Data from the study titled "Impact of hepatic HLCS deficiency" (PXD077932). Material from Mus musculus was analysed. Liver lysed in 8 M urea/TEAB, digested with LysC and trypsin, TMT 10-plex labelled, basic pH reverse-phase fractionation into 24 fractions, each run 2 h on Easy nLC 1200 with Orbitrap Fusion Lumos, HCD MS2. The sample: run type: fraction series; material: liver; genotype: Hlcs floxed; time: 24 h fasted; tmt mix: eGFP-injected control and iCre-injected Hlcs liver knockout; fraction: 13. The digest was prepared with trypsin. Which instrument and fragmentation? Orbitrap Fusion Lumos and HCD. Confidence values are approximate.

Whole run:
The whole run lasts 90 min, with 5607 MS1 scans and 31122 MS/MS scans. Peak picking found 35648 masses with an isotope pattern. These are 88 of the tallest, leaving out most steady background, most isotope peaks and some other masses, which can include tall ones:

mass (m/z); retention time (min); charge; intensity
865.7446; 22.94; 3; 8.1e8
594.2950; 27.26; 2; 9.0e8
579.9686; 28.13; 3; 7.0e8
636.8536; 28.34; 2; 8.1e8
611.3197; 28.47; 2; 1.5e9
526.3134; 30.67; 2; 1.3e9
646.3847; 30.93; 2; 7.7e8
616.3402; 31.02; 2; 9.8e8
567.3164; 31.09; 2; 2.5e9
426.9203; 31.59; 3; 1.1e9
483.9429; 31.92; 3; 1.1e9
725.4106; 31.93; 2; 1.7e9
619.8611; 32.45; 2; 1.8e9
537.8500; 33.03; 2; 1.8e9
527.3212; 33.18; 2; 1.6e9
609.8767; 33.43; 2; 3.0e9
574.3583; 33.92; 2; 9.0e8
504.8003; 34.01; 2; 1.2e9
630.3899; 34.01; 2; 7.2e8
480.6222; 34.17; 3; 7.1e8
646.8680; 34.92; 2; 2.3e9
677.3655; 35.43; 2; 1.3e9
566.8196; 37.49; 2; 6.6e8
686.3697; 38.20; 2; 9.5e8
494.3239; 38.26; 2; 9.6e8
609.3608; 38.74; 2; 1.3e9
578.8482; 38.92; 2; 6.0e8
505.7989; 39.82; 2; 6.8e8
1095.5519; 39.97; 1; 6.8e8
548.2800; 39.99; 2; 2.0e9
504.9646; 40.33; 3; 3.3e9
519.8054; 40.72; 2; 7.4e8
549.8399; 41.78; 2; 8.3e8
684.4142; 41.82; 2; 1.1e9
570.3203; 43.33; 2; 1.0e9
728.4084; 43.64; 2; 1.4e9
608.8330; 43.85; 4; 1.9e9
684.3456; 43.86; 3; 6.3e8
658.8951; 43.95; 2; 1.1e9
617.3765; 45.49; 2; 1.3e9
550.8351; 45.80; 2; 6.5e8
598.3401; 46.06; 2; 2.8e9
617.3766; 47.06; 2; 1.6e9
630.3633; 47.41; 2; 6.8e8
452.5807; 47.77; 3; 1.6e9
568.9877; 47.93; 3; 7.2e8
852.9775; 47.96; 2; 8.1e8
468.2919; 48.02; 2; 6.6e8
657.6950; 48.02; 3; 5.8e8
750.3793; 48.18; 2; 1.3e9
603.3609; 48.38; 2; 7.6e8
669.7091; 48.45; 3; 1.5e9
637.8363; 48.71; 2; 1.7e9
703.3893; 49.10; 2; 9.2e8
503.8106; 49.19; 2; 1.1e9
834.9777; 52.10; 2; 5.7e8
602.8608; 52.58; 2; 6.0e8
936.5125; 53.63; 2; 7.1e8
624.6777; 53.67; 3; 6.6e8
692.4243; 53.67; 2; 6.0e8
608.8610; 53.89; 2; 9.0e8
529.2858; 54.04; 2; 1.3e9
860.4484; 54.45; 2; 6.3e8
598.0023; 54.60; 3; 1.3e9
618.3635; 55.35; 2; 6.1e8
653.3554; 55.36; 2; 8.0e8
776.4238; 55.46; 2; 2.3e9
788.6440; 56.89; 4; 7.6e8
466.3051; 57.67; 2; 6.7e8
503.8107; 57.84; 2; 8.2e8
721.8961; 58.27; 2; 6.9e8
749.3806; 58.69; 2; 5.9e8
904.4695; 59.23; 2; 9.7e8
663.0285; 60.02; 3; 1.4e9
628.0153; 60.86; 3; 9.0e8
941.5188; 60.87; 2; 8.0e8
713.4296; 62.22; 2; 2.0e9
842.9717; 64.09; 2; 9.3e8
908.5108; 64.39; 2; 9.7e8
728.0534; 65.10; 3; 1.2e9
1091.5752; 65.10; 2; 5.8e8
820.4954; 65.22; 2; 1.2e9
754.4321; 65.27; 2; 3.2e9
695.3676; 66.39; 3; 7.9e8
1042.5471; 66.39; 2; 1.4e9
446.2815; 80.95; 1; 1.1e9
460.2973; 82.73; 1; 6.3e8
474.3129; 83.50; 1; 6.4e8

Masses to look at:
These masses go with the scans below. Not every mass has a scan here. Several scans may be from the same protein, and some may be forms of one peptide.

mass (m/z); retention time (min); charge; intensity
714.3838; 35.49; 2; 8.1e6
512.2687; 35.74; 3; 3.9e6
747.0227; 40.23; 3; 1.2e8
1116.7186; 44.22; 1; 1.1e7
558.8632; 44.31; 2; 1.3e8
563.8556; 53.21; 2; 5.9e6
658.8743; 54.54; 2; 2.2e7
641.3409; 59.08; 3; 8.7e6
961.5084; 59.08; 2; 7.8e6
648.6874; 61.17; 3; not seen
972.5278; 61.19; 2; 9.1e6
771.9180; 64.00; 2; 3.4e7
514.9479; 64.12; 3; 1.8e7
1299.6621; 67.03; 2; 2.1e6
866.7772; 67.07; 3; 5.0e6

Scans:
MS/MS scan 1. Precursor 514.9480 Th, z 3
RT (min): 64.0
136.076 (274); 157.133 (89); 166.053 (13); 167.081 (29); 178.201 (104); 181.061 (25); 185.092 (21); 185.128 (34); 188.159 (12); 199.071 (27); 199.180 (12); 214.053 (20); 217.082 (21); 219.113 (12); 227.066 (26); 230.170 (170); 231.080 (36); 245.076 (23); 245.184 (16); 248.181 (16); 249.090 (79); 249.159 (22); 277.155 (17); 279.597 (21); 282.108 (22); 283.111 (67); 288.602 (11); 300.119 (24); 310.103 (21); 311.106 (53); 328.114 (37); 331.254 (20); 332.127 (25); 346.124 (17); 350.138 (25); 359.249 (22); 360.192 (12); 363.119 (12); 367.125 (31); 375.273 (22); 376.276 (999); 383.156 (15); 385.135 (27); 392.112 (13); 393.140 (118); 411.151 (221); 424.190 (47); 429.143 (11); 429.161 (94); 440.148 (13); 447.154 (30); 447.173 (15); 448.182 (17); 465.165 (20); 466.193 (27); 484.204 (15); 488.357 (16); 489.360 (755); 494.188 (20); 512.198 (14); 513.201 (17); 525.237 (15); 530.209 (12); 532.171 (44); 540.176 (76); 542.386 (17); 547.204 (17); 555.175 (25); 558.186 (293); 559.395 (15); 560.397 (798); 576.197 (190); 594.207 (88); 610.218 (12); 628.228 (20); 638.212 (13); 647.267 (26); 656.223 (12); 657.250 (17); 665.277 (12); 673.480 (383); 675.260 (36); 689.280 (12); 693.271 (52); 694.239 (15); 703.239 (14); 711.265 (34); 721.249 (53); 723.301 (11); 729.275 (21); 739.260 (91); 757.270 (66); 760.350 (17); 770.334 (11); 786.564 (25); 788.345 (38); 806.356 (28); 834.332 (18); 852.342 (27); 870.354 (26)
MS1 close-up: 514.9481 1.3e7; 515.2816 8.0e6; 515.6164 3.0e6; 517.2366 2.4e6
Best candidate: EDTTM(+15.99)YLLALK(+229.16)
Probability correct: 99%
Next best: none found
Protein: Microsomal triglyceride transfer protein large subunit (Mttp, O08601)
Assigned peaks: Y immonium 136.08; LA-CO internal 157.13; LA internal 185.13; a2 217.08; b2-H2O 227.07; intact tag 230.17; TM(+15.99)-H2O internal 231.08; b2 245.08; y2²⁺ 245.18; TM(+15.99) internal 249.09; YL-CO internal 249.16; YL internal 277.16; M(+15.99)Y-CO internal 283.11; M(+15.99)Y internal 311.11; b3-H2O 328.11; TTM(+15.99)-H2O internal 332.13; b3 346.12; TTM(+15.99) internal 350.14; y1-NH3 359.25; y1 376.28; M(+15.99)YL internal 424.19; b4-H2O 429.16; b4 447.17; DTTM(+15.99) internal 465.17; y2 489.36; TTM(+15.99)Y internal 513.20; TM(+15.99)YL internal 525.24; b5-CH4SO 530.21; y3-H2O 542.39; y3 560.40; b5-H2O 576.20; b5 594.21; y4 673.48; b6-CH4SO 693.27; a6 729.28; b6-H2O 739.26; b6 757.27; y5 786.56; b7-CH4SO 806.36; b7-H2O 852.34; b7 870.35

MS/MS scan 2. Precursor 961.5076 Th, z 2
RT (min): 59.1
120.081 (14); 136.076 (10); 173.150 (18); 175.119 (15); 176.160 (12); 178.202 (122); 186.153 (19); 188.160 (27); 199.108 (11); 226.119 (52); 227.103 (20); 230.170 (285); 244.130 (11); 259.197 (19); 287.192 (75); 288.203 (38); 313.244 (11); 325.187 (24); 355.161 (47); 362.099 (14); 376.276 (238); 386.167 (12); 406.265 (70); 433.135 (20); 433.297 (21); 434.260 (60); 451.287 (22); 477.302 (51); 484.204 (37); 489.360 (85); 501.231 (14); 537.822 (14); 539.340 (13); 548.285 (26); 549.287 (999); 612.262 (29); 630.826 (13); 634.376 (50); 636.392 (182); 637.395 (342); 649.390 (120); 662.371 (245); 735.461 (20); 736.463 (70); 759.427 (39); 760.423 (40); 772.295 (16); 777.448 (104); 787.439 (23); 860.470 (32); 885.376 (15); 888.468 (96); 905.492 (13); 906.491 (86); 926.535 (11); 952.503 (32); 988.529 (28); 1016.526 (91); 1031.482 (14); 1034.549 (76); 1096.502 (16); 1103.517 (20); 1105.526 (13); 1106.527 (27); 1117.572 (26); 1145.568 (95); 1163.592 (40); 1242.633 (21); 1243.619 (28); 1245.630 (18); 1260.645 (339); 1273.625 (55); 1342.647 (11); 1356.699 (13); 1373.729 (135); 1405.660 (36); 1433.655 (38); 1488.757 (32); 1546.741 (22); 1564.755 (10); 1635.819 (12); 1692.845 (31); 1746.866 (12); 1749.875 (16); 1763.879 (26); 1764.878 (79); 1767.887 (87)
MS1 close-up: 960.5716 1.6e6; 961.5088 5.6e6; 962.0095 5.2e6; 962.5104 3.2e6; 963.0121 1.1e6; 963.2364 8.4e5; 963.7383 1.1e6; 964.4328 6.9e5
Best candidate: (+229.16)-GFDLPEQEQC(+57.02)LK(+229.16)
Probability correct: 99%
Next best: none found
Protein: Interferon gamma inducible protein 47 (Ifi47, Q99M59)
Assigned peaks: F immonium 120.08; PE-CO internal 199.11; PE internal 227.10; intact tag 230.17; a1 259.20; b1 287.19; PEQ internal 355.16; y1 376.28; QEQ internal 386.17; a2 406.27; b2 434.26; PEQE internal 484.20; y2 489.36; b3 549.29; PEQEQ internal 612.26; y8²⁺ 630.83; a4 634.38; y3 649.39; b4 662.37; b5 759.43; y4-NH3 760.42; PEQEQC(+57.02) internal 772.30; y4 777.45; a6 860.47; b6 888.47; y5 906.49; precursor-H2O²⁺ 952.50; a7 988.53; b7 1016.53; y6 1034.55; a8 1117.57; b8 1145.57; y7 1163.59; y8-H2O 1242.63; y8-NH3 1243.62; a9 1245.63; y8 1260.65; b9 1273.63; y9-NH3 1356.70; y9 1373.73; a10 1405.66; b10 1433.66; y10 1488.76; b11 1546.74; y11 1635.82

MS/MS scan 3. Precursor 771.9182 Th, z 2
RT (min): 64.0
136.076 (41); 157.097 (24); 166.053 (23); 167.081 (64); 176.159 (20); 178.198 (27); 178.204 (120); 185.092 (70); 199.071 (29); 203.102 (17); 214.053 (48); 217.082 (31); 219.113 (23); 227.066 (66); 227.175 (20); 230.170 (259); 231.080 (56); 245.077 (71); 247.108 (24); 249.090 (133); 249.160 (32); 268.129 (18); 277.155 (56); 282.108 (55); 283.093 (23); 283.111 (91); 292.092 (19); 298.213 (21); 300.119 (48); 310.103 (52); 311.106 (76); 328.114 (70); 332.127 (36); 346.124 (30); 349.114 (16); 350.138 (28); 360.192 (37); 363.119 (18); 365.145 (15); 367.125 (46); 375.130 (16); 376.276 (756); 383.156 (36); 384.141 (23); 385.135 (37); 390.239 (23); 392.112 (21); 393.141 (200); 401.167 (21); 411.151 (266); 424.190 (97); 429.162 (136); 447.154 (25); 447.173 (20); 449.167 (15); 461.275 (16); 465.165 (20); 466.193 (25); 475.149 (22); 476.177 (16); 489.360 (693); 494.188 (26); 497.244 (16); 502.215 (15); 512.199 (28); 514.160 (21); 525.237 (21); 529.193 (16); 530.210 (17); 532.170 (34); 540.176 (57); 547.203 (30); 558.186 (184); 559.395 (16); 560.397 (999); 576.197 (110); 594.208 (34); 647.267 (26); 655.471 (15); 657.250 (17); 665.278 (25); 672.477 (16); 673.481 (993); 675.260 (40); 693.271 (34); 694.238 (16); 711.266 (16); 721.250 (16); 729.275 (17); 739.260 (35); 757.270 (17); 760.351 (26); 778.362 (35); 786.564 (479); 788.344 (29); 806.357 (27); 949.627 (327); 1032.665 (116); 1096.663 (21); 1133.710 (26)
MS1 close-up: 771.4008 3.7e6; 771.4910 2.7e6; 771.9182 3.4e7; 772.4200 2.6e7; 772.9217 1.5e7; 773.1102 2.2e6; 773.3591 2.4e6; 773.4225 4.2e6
The same neutral mass as scan 1, at another charge and at about the same time. Shared peaks include scan 1's b4, b5, b6, y1, y2, y3, y4 and y5.
Best candidate: EDTTM(+15.99)YLLALK(+229.16)
Probability correct: 99%
Next best: none found
Protein: Microsomal triglyceride transfer protein large subunit (Mttp, O08601)
Assigned peaks: Y immonium 136.08; TT-H2O internal 185.09; TT internal 203.10; a2 217.08; b2-H2O 227.07; LL internal 227.18; intact tag 230.17; TM(+15.99)-H2O internal 231.08; b2 245.08; TM(+15.99) internal 249.09; YL-CO internal 249.16; YL internal 277.16; M(+15.99)Y-CO internal 283.11; LLA internal 298.21; M(+15.99)Y internal 311.11; b3-H2O 328.11; TTM(+15.99)-H2O internal 332.13; b3 346.12; TTM(+15.99) internal 350.14; y1 376.28; YLL internal 390.24; M(+15.99)YL internal 424.19; b4-H2O 429.16; b4 447.17; YLLA internal 461.28; DTTM(+15.99) internal 465.17; y2 489.36; TM(+15.99)YL internal 525.24; b5-CH4SO 530.21; y3 560.40; b5-H2O 576.20; b5 594.21; y4-H2O 655.47; y4 673.48; b6-CH4SO 693.27; a6 729.28; b6-H2O 739.26; b6 757.27; y5 786.56; b7-CH4SO 806.36; y6 949.63; y7-CH4SO 1032.67; y7 1096.66; y8-CH4SO 1133.71

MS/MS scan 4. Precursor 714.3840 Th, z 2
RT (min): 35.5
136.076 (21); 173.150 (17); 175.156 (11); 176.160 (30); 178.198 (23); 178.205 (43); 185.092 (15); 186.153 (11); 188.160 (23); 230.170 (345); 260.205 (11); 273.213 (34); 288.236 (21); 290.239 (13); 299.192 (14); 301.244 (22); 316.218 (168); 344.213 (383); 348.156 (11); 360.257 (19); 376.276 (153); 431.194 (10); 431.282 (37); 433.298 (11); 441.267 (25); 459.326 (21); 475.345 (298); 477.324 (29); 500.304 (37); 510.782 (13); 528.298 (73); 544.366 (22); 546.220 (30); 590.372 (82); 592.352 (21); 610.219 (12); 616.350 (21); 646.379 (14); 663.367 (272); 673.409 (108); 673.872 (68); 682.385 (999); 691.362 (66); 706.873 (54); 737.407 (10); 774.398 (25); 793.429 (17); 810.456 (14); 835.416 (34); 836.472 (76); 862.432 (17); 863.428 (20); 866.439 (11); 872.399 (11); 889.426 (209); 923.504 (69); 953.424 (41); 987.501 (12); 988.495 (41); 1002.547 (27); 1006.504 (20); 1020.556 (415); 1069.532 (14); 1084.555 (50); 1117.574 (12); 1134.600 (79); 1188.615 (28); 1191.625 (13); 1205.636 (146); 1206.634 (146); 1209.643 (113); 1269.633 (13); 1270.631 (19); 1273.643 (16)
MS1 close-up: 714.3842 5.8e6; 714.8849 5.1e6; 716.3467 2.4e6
Best candidate: (+229.16)-NPSYM(+15.99)DVK(+229.16)
Probability correct: 99%
Next best: none found
Protein: Microsomal triglyceride transfer protein large subunit (Mttp, O08601)
Assigned peaks: Y immonium 136.08; intact tag 230.17; a1 316.22; b1 344.21; PSY internal 348.16; y1 376.28; b2 441.27; y2 475.35; a3 500.30; b3 528.30; y3 590.37; PSYM(+15.99)D internal 610.22; a4 663.37; y4-CH4SO 673.41; precursor-CH4SO²⁺ 682.39; b4 691.36; y4 737.41; b5-CH4SO 774.40; y5-CH4SO 836.47; b6-CH4SO 889.43; y6-CH4SO 923.50; b6 953.42; y6 987.50; b7-CH4SO 988.50; y7-CH4SO 1020.56; y7 1084.56

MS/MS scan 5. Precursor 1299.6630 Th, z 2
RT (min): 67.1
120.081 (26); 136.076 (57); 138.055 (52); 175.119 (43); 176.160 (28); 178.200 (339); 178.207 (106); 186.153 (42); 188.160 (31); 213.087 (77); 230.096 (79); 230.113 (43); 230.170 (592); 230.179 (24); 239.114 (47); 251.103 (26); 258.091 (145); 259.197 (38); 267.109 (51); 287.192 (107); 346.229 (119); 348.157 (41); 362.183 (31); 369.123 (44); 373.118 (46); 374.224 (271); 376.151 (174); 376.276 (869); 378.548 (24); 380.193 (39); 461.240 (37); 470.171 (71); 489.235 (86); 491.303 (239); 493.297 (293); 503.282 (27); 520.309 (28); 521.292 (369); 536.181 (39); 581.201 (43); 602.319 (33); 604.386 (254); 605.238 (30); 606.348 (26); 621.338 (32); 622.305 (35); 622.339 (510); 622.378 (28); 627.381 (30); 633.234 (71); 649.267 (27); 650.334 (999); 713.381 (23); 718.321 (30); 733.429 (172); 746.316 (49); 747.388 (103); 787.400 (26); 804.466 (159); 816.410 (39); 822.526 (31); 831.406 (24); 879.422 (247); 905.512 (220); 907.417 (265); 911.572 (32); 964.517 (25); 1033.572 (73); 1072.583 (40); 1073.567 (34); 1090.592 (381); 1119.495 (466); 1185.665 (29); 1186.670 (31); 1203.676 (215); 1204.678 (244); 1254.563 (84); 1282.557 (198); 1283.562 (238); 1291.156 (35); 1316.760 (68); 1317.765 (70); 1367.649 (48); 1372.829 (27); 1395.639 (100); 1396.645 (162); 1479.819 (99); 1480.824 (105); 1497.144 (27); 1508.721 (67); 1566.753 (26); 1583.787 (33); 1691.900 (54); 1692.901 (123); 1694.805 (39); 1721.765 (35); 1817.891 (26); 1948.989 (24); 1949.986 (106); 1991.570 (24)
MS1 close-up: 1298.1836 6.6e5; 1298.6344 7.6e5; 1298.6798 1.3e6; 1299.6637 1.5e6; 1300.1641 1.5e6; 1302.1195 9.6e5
Best candidate: (+229.16)-GSFEPC(+57.02)PDYILGQTAEIDK(+229.16)
Probability correct: 99%
Next best: none found
Protein: Leucine-rich repeat flightless-interacting protein 1 (Lrrfip1, Q3UZ39)
Assigned peaks: F immonium 120.08; Y immonium 136.08; PD internal 213.09; PC(+57.02)-CO internal 230.10; QT internal 230.11; intact tag 230.17; PC(+57.02) internal 258.09; a1 259.20; b1 287.19; a2 346.23; C(+57.02)PD internal 373.12; b2 374.22; PDY internal 376.15; y1 376.28; PC(+57.02)PD internal 470.17; PDYI internal 489.24; y2 491.30; a3 493.30; b3-H2O 503.28; b3 521.29; C(+57.02)PDY internal 536.18; PDYIL internal 602.32; y3 604.39; a4 622.34; PC(+57.02)PDY internal 633.23; b4 650.33; y4 733.43; PC(+57.02)PDYI internal 746.32; b5 747.39; y5 804.47; a6 879.42; y6 905.51; b6 907.42; y7 1033.57; y8-H2O 1072.58; y8-NH3 1073.57; y8 1090.59; b8 1119.50; y9-H2O 1185.67; y9-H2O+i 1186.67; y9 1203.68; y9+i 1204.68; a9 1254.56; b9 1282.56; b9+i 1283.56; precursor-NH3²⁺ 1291.16; y10 1316.76; y10+i 1317.77; a10 1367.65; b10 1395.64; b10+i 1396.65; y11 1479.82; y11+i 1480.82; b11 1508.72; y13 1691.90; y15 1948.99

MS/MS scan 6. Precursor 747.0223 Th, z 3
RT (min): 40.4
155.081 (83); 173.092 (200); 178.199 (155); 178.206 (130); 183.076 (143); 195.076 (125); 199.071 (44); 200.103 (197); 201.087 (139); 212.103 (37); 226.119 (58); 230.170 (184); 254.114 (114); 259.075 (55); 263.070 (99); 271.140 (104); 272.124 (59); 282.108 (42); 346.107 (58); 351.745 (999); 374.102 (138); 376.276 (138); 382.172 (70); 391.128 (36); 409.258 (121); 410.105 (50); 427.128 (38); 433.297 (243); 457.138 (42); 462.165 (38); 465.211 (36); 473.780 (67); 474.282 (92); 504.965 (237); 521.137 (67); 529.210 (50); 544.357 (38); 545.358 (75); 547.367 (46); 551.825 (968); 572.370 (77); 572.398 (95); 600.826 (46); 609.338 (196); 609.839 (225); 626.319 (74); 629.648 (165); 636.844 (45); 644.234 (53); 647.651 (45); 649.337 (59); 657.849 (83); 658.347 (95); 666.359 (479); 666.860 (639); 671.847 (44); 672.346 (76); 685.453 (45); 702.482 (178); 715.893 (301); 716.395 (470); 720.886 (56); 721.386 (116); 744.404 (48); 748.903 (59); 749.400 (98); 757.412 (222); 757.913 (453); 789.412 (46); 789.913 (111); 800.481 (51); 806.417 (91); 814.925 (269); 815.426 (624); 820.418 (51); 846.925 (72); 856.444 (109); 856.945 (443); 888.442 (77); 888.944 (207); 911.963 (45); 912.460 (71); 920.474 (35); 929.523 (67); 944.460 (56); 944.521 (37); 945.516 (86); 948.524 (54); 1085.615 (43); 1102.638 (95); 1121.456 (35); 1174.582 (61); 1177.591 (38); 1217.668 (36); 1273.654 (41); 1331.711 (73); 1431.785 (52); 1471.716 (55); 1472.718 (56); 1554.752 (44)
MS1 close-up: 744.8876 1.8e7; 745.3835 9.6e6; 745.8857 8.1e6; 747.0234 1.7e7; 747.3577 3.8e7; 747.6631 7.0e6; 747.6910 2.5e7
Best candidate: unknown

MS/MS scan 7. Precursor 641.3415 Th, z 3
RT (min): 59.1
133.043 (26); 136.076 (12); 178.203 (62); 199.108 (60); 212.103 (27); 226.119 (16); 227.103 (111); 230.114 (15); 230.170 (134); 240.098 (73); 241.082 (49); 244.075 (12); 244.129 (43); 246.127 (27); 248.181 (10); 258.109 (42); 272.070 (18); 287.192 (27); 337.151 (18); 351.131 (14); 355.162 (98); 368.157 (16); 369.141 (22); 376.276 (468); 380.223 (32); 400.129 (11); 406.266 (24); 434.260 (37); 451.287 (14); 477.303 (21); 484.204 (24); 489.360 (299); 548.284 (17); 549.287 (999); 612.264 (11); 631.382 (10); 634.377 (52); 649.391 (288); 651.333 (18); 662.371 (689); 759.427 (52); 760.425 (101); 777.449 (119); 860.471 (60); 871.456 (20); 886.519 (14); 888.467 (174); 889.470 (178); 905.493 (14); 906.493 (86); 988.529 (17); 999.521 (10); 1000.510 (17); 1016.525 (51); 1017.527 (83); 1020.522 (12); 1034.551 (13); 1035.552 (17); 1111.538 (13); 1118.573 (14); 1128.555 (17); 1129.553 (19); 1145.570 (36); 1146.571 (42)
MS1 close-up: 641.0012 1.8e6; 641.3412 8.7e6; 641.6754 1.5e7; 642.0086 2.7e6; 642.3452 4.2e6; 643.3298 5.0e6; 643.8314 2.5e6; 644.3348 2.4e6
The same neutral mass as scan 2, at another charge and at about the same time. The peaks in common include that scan's b7, b8, y1, y2, y3, y4, y5 and y6.
Best candidate: (+229.16)-GFDLPEQEQC(+57.02)LK(+229.16)
Probability correct: 99%
Next best: none found
Protein: Interferon gamma inducible protein 47 (Ifi47, Q99M59)
Assigned peaks: C(cam) immonium 133.04; PE-CO internal 199.11; PE internal 227.10; EQ-CO internal 230.11; intact tag 230.17; EQ-H2O internal 240.10; EQ internal 258.11; b1 287.19; PEQ-H2O internal 337.15; PEQ internal 355.16; y1 376.28; a2 406.27; b2 434.26; PEQE internal 484.20; y2 489.36; b3 549.29; PEQEQ internal 612.26; y3-H2O 631.38; a4 634.38; y3 649.39; b4 662.37; b5 759.43; y4-NH3 760.43; y4 777.45; a6 860.47; b6 888.47; y5-NH3 889.47; y5 906.49; a7 988.53; b7 1016.53; y6-NH3 1017.53; y6 1034.55; b8 1145.57; y7-NH3 1146.57

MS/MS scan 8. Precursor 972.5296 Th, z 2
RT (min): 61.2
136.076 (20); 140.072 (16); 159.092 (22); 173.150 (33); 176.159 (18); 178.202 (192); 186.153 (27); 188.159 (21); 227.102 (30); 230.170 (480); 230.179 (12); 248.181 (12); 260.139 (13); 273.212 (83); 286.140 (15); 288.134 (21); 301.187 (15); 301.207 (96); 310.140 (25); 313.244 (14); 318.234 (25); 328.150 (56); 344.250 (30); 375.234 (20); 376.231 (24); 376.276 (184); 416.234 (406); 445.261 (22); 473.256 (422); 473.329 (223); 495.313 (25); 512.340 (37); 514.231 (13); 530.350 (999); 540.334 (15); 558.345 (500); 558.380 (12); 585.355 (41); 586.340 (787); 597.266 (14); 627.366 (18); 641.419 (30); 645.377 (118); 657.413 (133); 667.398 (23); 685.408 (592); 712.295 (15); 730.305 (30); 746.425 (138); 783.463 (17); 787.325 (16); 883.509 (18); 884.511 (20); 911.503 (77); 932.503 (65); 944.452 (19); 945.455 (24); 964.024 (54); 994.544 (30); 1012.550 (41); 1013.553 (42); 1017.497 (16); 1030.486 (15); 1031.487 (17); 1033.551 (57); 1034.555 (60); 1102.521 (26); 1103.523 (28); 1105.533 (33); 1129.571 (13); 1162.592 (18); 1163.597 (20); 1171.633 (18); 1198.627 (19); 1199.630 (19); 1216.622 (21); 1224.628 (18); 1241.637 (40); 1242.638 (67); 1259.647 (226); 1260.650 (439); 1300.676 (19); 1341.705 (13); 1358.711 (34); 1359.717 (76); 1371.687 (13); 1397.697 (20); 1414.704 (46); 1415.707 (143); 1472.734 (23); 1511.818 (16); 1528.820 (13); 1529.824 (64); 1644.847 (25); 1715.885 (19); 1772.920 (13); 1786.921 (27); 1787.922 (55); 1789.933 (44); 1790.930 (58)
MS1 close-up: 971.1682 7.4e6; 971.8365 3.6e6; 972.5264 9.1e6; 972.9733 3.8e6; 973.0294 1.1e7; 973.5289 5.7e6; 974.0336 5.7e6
Best candidate: (+229.16)-ADGIVPETWTDGPK(+229.16)
Probability correct: 99%
Next best: none found
Protein: Large ribosomal subunit protein uL24m (Mrpl24, Q9CQ06)
Assigned peaks: W immonium 159.09; PE internal 227.10; intact tag 230.17; TW-CO internal 260.14; a1 273.21; DGI internal 286.14; TW internal 288.13; b1 301.21; PET-H2O internal 310.14; PET internal 328.15; y1 376.28; b2 416.23; a3 445.26; b3 473.26; y2 473.33; y3-H2O 512.34; PETW internal 514.23; y3 530.35; a4 558.35; b4 586.34; y4-H2O 627.37; y4 645.38; a5 657.41; b5-H2O 667.40; b5 685.41; PETWTD internal 730.31; y5 746.43; a7 883.51; a7+i 884.51; b7 911.50; y6 932.50; b8-H2O 994.54; b8 1012.55; b8+i 1013.55; y7 1033.55; y7+i 1034.56; y8 1162.59; y8+i 1163.60; b9 1198.63; b9+i 1199.63; y9-H2O 1241.64; y9 1259.65; y10 1358.71; b11 1414.70; y12 1528.82

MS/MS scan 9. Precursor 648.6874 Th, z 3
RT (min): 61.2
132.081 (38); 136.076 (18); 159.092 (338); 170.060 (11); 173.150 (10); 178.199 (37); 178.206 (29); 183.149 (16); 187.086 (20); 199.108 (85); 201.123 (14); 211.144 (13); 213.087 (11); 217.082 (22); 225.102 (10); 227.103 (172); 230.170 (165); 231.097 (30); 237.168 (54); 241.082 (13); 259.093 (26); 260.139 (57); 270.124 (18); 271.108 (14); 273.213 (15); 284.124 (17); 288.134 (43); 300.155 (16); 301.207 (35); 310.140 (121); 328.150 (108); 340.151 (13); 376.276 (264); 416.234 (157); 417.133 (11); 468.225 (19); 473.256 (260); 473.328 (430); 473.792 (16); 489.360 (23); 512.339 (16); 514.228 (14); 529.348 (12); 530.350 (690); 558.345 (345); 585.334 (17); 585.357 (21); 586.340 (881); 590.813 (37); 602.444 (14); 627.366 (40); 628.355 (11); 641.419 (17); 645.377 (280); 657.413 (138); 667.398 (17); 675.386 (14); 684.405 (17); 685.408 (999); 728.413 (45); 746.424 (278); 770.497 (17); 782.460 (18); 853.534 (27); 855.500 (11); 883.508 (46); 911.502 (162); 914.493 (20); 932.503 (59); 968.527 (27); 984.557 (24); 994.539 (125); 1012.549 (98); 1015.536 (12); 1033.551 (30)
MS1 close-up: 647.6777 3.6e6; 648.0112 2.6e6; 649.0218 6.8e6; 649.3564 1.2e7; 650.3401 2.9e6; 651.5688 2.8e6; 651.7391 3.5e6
Same neutral mass as scan 8, at another charge and at about the same time. The peaks in common include scan 8's b8, y1, y2, y3, y4, y5, y6 and y7.
Best candidate: (+229.16)-ADGIVPETWTDGPK(+229.16)
Probability correct: 99%
Next best: none found
Protein: Large ribosomal subunit protein uL24m (Mrpl24, Q9CQ06)
Assigned peaks: W immonium 159.09; PE-CO internal 199.11; ET-H2O internal 213.09; TD internal 217.08; PE internal 227.10; intact tag 230.17; ET internal 231.10; y2²⁺ 237.17; TW-CO internal 260.14; TW-H2O internal 270.12; a1 273.21; TW internal 288.13; b1 301.21; PET-H2O internal 310.14; PET internal 328.15; y1 376.28; b2 416.23; b3 473.26; y2 473.33; y3-H2O 512.34; PETW internal 514.23; y3 530.35; a4 558.35; b4 586.34; y4-H2O 627.37; y4-NH3 628.36; y4 645.38; a5 657.41; b5-H2O 667.40; b5 685.41; y5-H2O 728.41; y5 746.42; b6 782.46; a7 883.51; b7 911.50; y6-H2O 914.49; y6 932.50; a8 984.56; b8-H2O 994.54; b8 1012.55; y7-H2O 1015.54; y7 1033.55

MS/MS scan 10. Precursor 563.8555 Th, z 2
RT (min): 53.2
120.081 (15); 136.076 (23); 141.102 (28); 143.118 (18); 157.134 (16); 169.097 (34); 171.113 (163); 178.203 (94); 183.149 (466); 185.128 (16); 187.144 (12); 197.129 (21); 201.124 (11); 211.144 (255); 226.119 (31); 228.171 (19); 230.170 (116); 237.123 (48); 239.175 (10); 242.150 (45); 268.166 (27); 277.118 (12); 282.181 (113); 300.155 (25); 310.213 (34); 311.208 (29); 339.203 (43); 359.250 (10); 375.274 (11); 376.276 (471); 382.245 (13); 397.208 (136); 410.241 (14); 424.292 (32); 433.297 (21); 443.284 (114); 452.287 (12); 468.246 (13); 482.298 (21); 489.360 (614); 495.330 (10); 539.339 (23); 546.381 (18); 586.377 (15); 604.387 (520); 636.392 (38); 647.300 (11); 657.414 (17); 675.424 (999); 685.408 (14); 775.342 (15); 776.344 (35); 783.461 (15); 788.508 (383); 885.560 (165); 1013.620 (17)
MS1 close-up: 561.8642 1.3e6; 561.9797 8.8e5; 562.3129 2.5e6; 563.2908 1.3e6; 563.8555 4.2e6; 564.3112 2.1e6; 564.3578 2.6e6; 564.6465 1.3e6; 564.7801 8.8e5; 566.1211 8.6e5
Best candidate: LGAPLADIK(+229.16)
Probability correct: 99%
Next best: none found
Protein: Interferon gamma inducible protein 47 (Ifi47, Q99M59)
Assigned peaks: AP-CO internal 141.10; a2 143.12; LA-CO internal 157.13; AP internal 169.10; b2 171.11; PL-CO internal 183.15; LA internal 185.13; PL internal 211.14; GAP internal 226.12; intact tag 230.17; b3 242.15; APL internal 282.18; LAD internal 300.16; a4 311.21; b4 339.20; y1-NH3 359.25; y1 376.28; PLAD internal 397.21; a5 424.29; y6²⁺ 443.28; b5 452.29; y2 489.36; y3-H2O 586.38; y3 604.39; y4-H2O 657.41; y4 675.42; y5 788.51; y6 885.56; y8 1013.62

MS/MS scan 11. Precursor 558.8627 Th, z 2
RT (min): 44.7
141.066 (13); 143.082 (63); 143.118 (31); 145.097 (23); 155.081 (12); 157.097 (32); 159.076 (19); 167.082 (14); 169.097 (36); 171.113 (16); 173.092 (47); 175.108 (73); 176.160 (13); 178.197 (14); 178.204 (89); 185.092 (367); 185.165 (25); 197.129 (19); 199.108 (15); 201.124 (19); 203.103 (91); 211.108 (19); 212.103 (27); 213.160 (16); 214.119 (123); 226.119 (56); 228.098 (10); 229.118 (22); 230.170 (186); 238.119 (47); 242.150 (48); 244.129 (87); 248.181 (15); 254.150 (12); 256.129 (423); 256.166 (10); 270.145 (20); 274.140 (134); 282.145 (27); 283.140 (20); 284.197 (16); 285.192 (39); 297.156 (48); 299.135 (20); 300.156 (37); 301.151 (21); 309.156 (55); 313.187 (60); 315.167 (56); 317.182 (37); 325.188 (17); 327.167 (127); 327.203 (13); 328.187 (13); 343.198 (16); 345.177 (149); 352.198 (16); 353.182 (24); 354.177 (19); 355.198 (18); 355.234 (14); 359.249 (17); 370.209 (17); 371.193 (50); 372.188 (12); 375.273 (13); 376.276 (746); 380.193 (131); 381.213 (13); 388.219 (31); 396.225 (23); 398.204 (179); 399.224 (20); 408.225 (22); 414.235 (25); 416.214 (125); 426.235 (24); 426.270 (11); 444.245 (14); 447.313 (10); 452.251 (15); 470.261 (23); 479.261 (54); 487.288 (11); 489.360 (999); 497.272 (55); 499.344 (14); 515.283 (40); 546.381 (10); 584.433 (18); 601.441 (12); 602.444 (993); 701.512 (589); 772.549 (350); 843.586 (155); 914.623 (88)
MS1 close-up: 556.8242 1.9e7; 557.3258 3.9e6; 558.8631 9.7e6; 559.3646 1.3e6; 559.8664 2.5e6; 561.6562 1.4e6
Best candidate: TTAAAVILK(+229.16)
Probability correct: 99%
Next best: none found
Protein: Microsomal triglyceride transfer protein large subunit (Mttp, O08601)
Assigned peaks: AA internal 143.08; AV-CO internal 143.12; TA-CO internal 145.10; TA-H2O internal 155.08; AV internal 171.11; TA internal 173.09; a2 175.11; b2-H2O 185.09; VI-CO internal 185.17; b2 203.10; VI internal 213.16; AAA internal 214.12; TAA-H2O internal 226.12; intact tag 230.17; AAV internal 242.15; TAA internal 244.13; b3-H2O 256.13; b3 274.14; AVI internal 284.20; AAAV internal 313.19; TAAA internal 315.17; a4 317.18; b4-H2O 327.17; b4 345.18; AAVI internal 355.23; y1-NH3 359.25; y1 376.28; a5 388.22; b5-H2O 398.20; b5 416.21; a6 487.29; y2 489.36; b6-H2O 497.27; b6 515.28; y3-H2O 584.43; y3 602.44; y4 701.51; y5 772.55; y6 843.59; y7 914.62

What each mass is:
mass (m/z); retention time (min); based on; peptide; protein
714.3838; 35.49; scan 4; (+229.16)-NPSYM(+15.99)DVK(+229.16); Mttp
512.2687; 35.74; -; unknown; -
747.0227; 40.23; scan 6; unknown; -
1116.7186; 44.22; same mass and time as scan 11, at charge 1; TTAAAVILK(+229.16); Mttp
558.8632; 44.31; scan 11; TTAAAVILK(+229.16); Mttp
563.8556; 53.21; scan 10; LGAPLADIK(+229.16); Ifi47
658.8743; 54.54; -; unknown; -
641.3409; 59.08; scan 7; (+229.16)-GFDLPEQEQC(+57.02)LK(+229.16); Ifi47
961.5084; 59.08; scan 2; (+229.16)-GFDLPEQEQC(+57.02)LK(+229.16); Ifi47
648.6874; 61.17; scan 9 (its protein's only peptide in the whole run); (+229.16)-ADGIVPETWTDGPK(+229.16); Mrpl24 (rests on one peptide)
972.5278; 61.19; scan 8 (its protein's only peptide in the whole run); (+229.16)-ADGIVPETWTDGPK(+229.16); Mrpl24 (rests on one peptide)
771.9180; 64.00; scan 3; EDTTM(+15.99)YLLALK(+229.16); Mttp
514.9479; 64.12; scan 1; EDTTM(+15.99)YLLALK(+229.16); Mttp
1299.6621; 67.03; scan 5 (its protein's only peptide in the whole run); (+229.16)-GSFEPC(+57.02)PDYILGQTAEIDK(+229.16); Lrrfip1 (rests on one peptide)
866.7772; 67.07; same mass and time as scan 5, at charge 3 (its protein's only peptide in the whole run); (+229.16)-GSFEPC(+57.02)PDYILGQTAEIDK(+229.16); Lrrfip1 (rests on one peptide)

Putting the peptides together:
- Scans 1, 3, 4 and 11: 3 peptides of Microsomal triglyceride transfer protein large subunit (Mttp, O08601). These scans cover residues 468-478 and 541-557 of its 894 residues.
- Scans 2, 7 and 10: 2 peptides of Interferon gamma inducible protein 47 (Ifi47, Q99M59). These scans cover residues 308-319 and 339-347 of its 420 residues.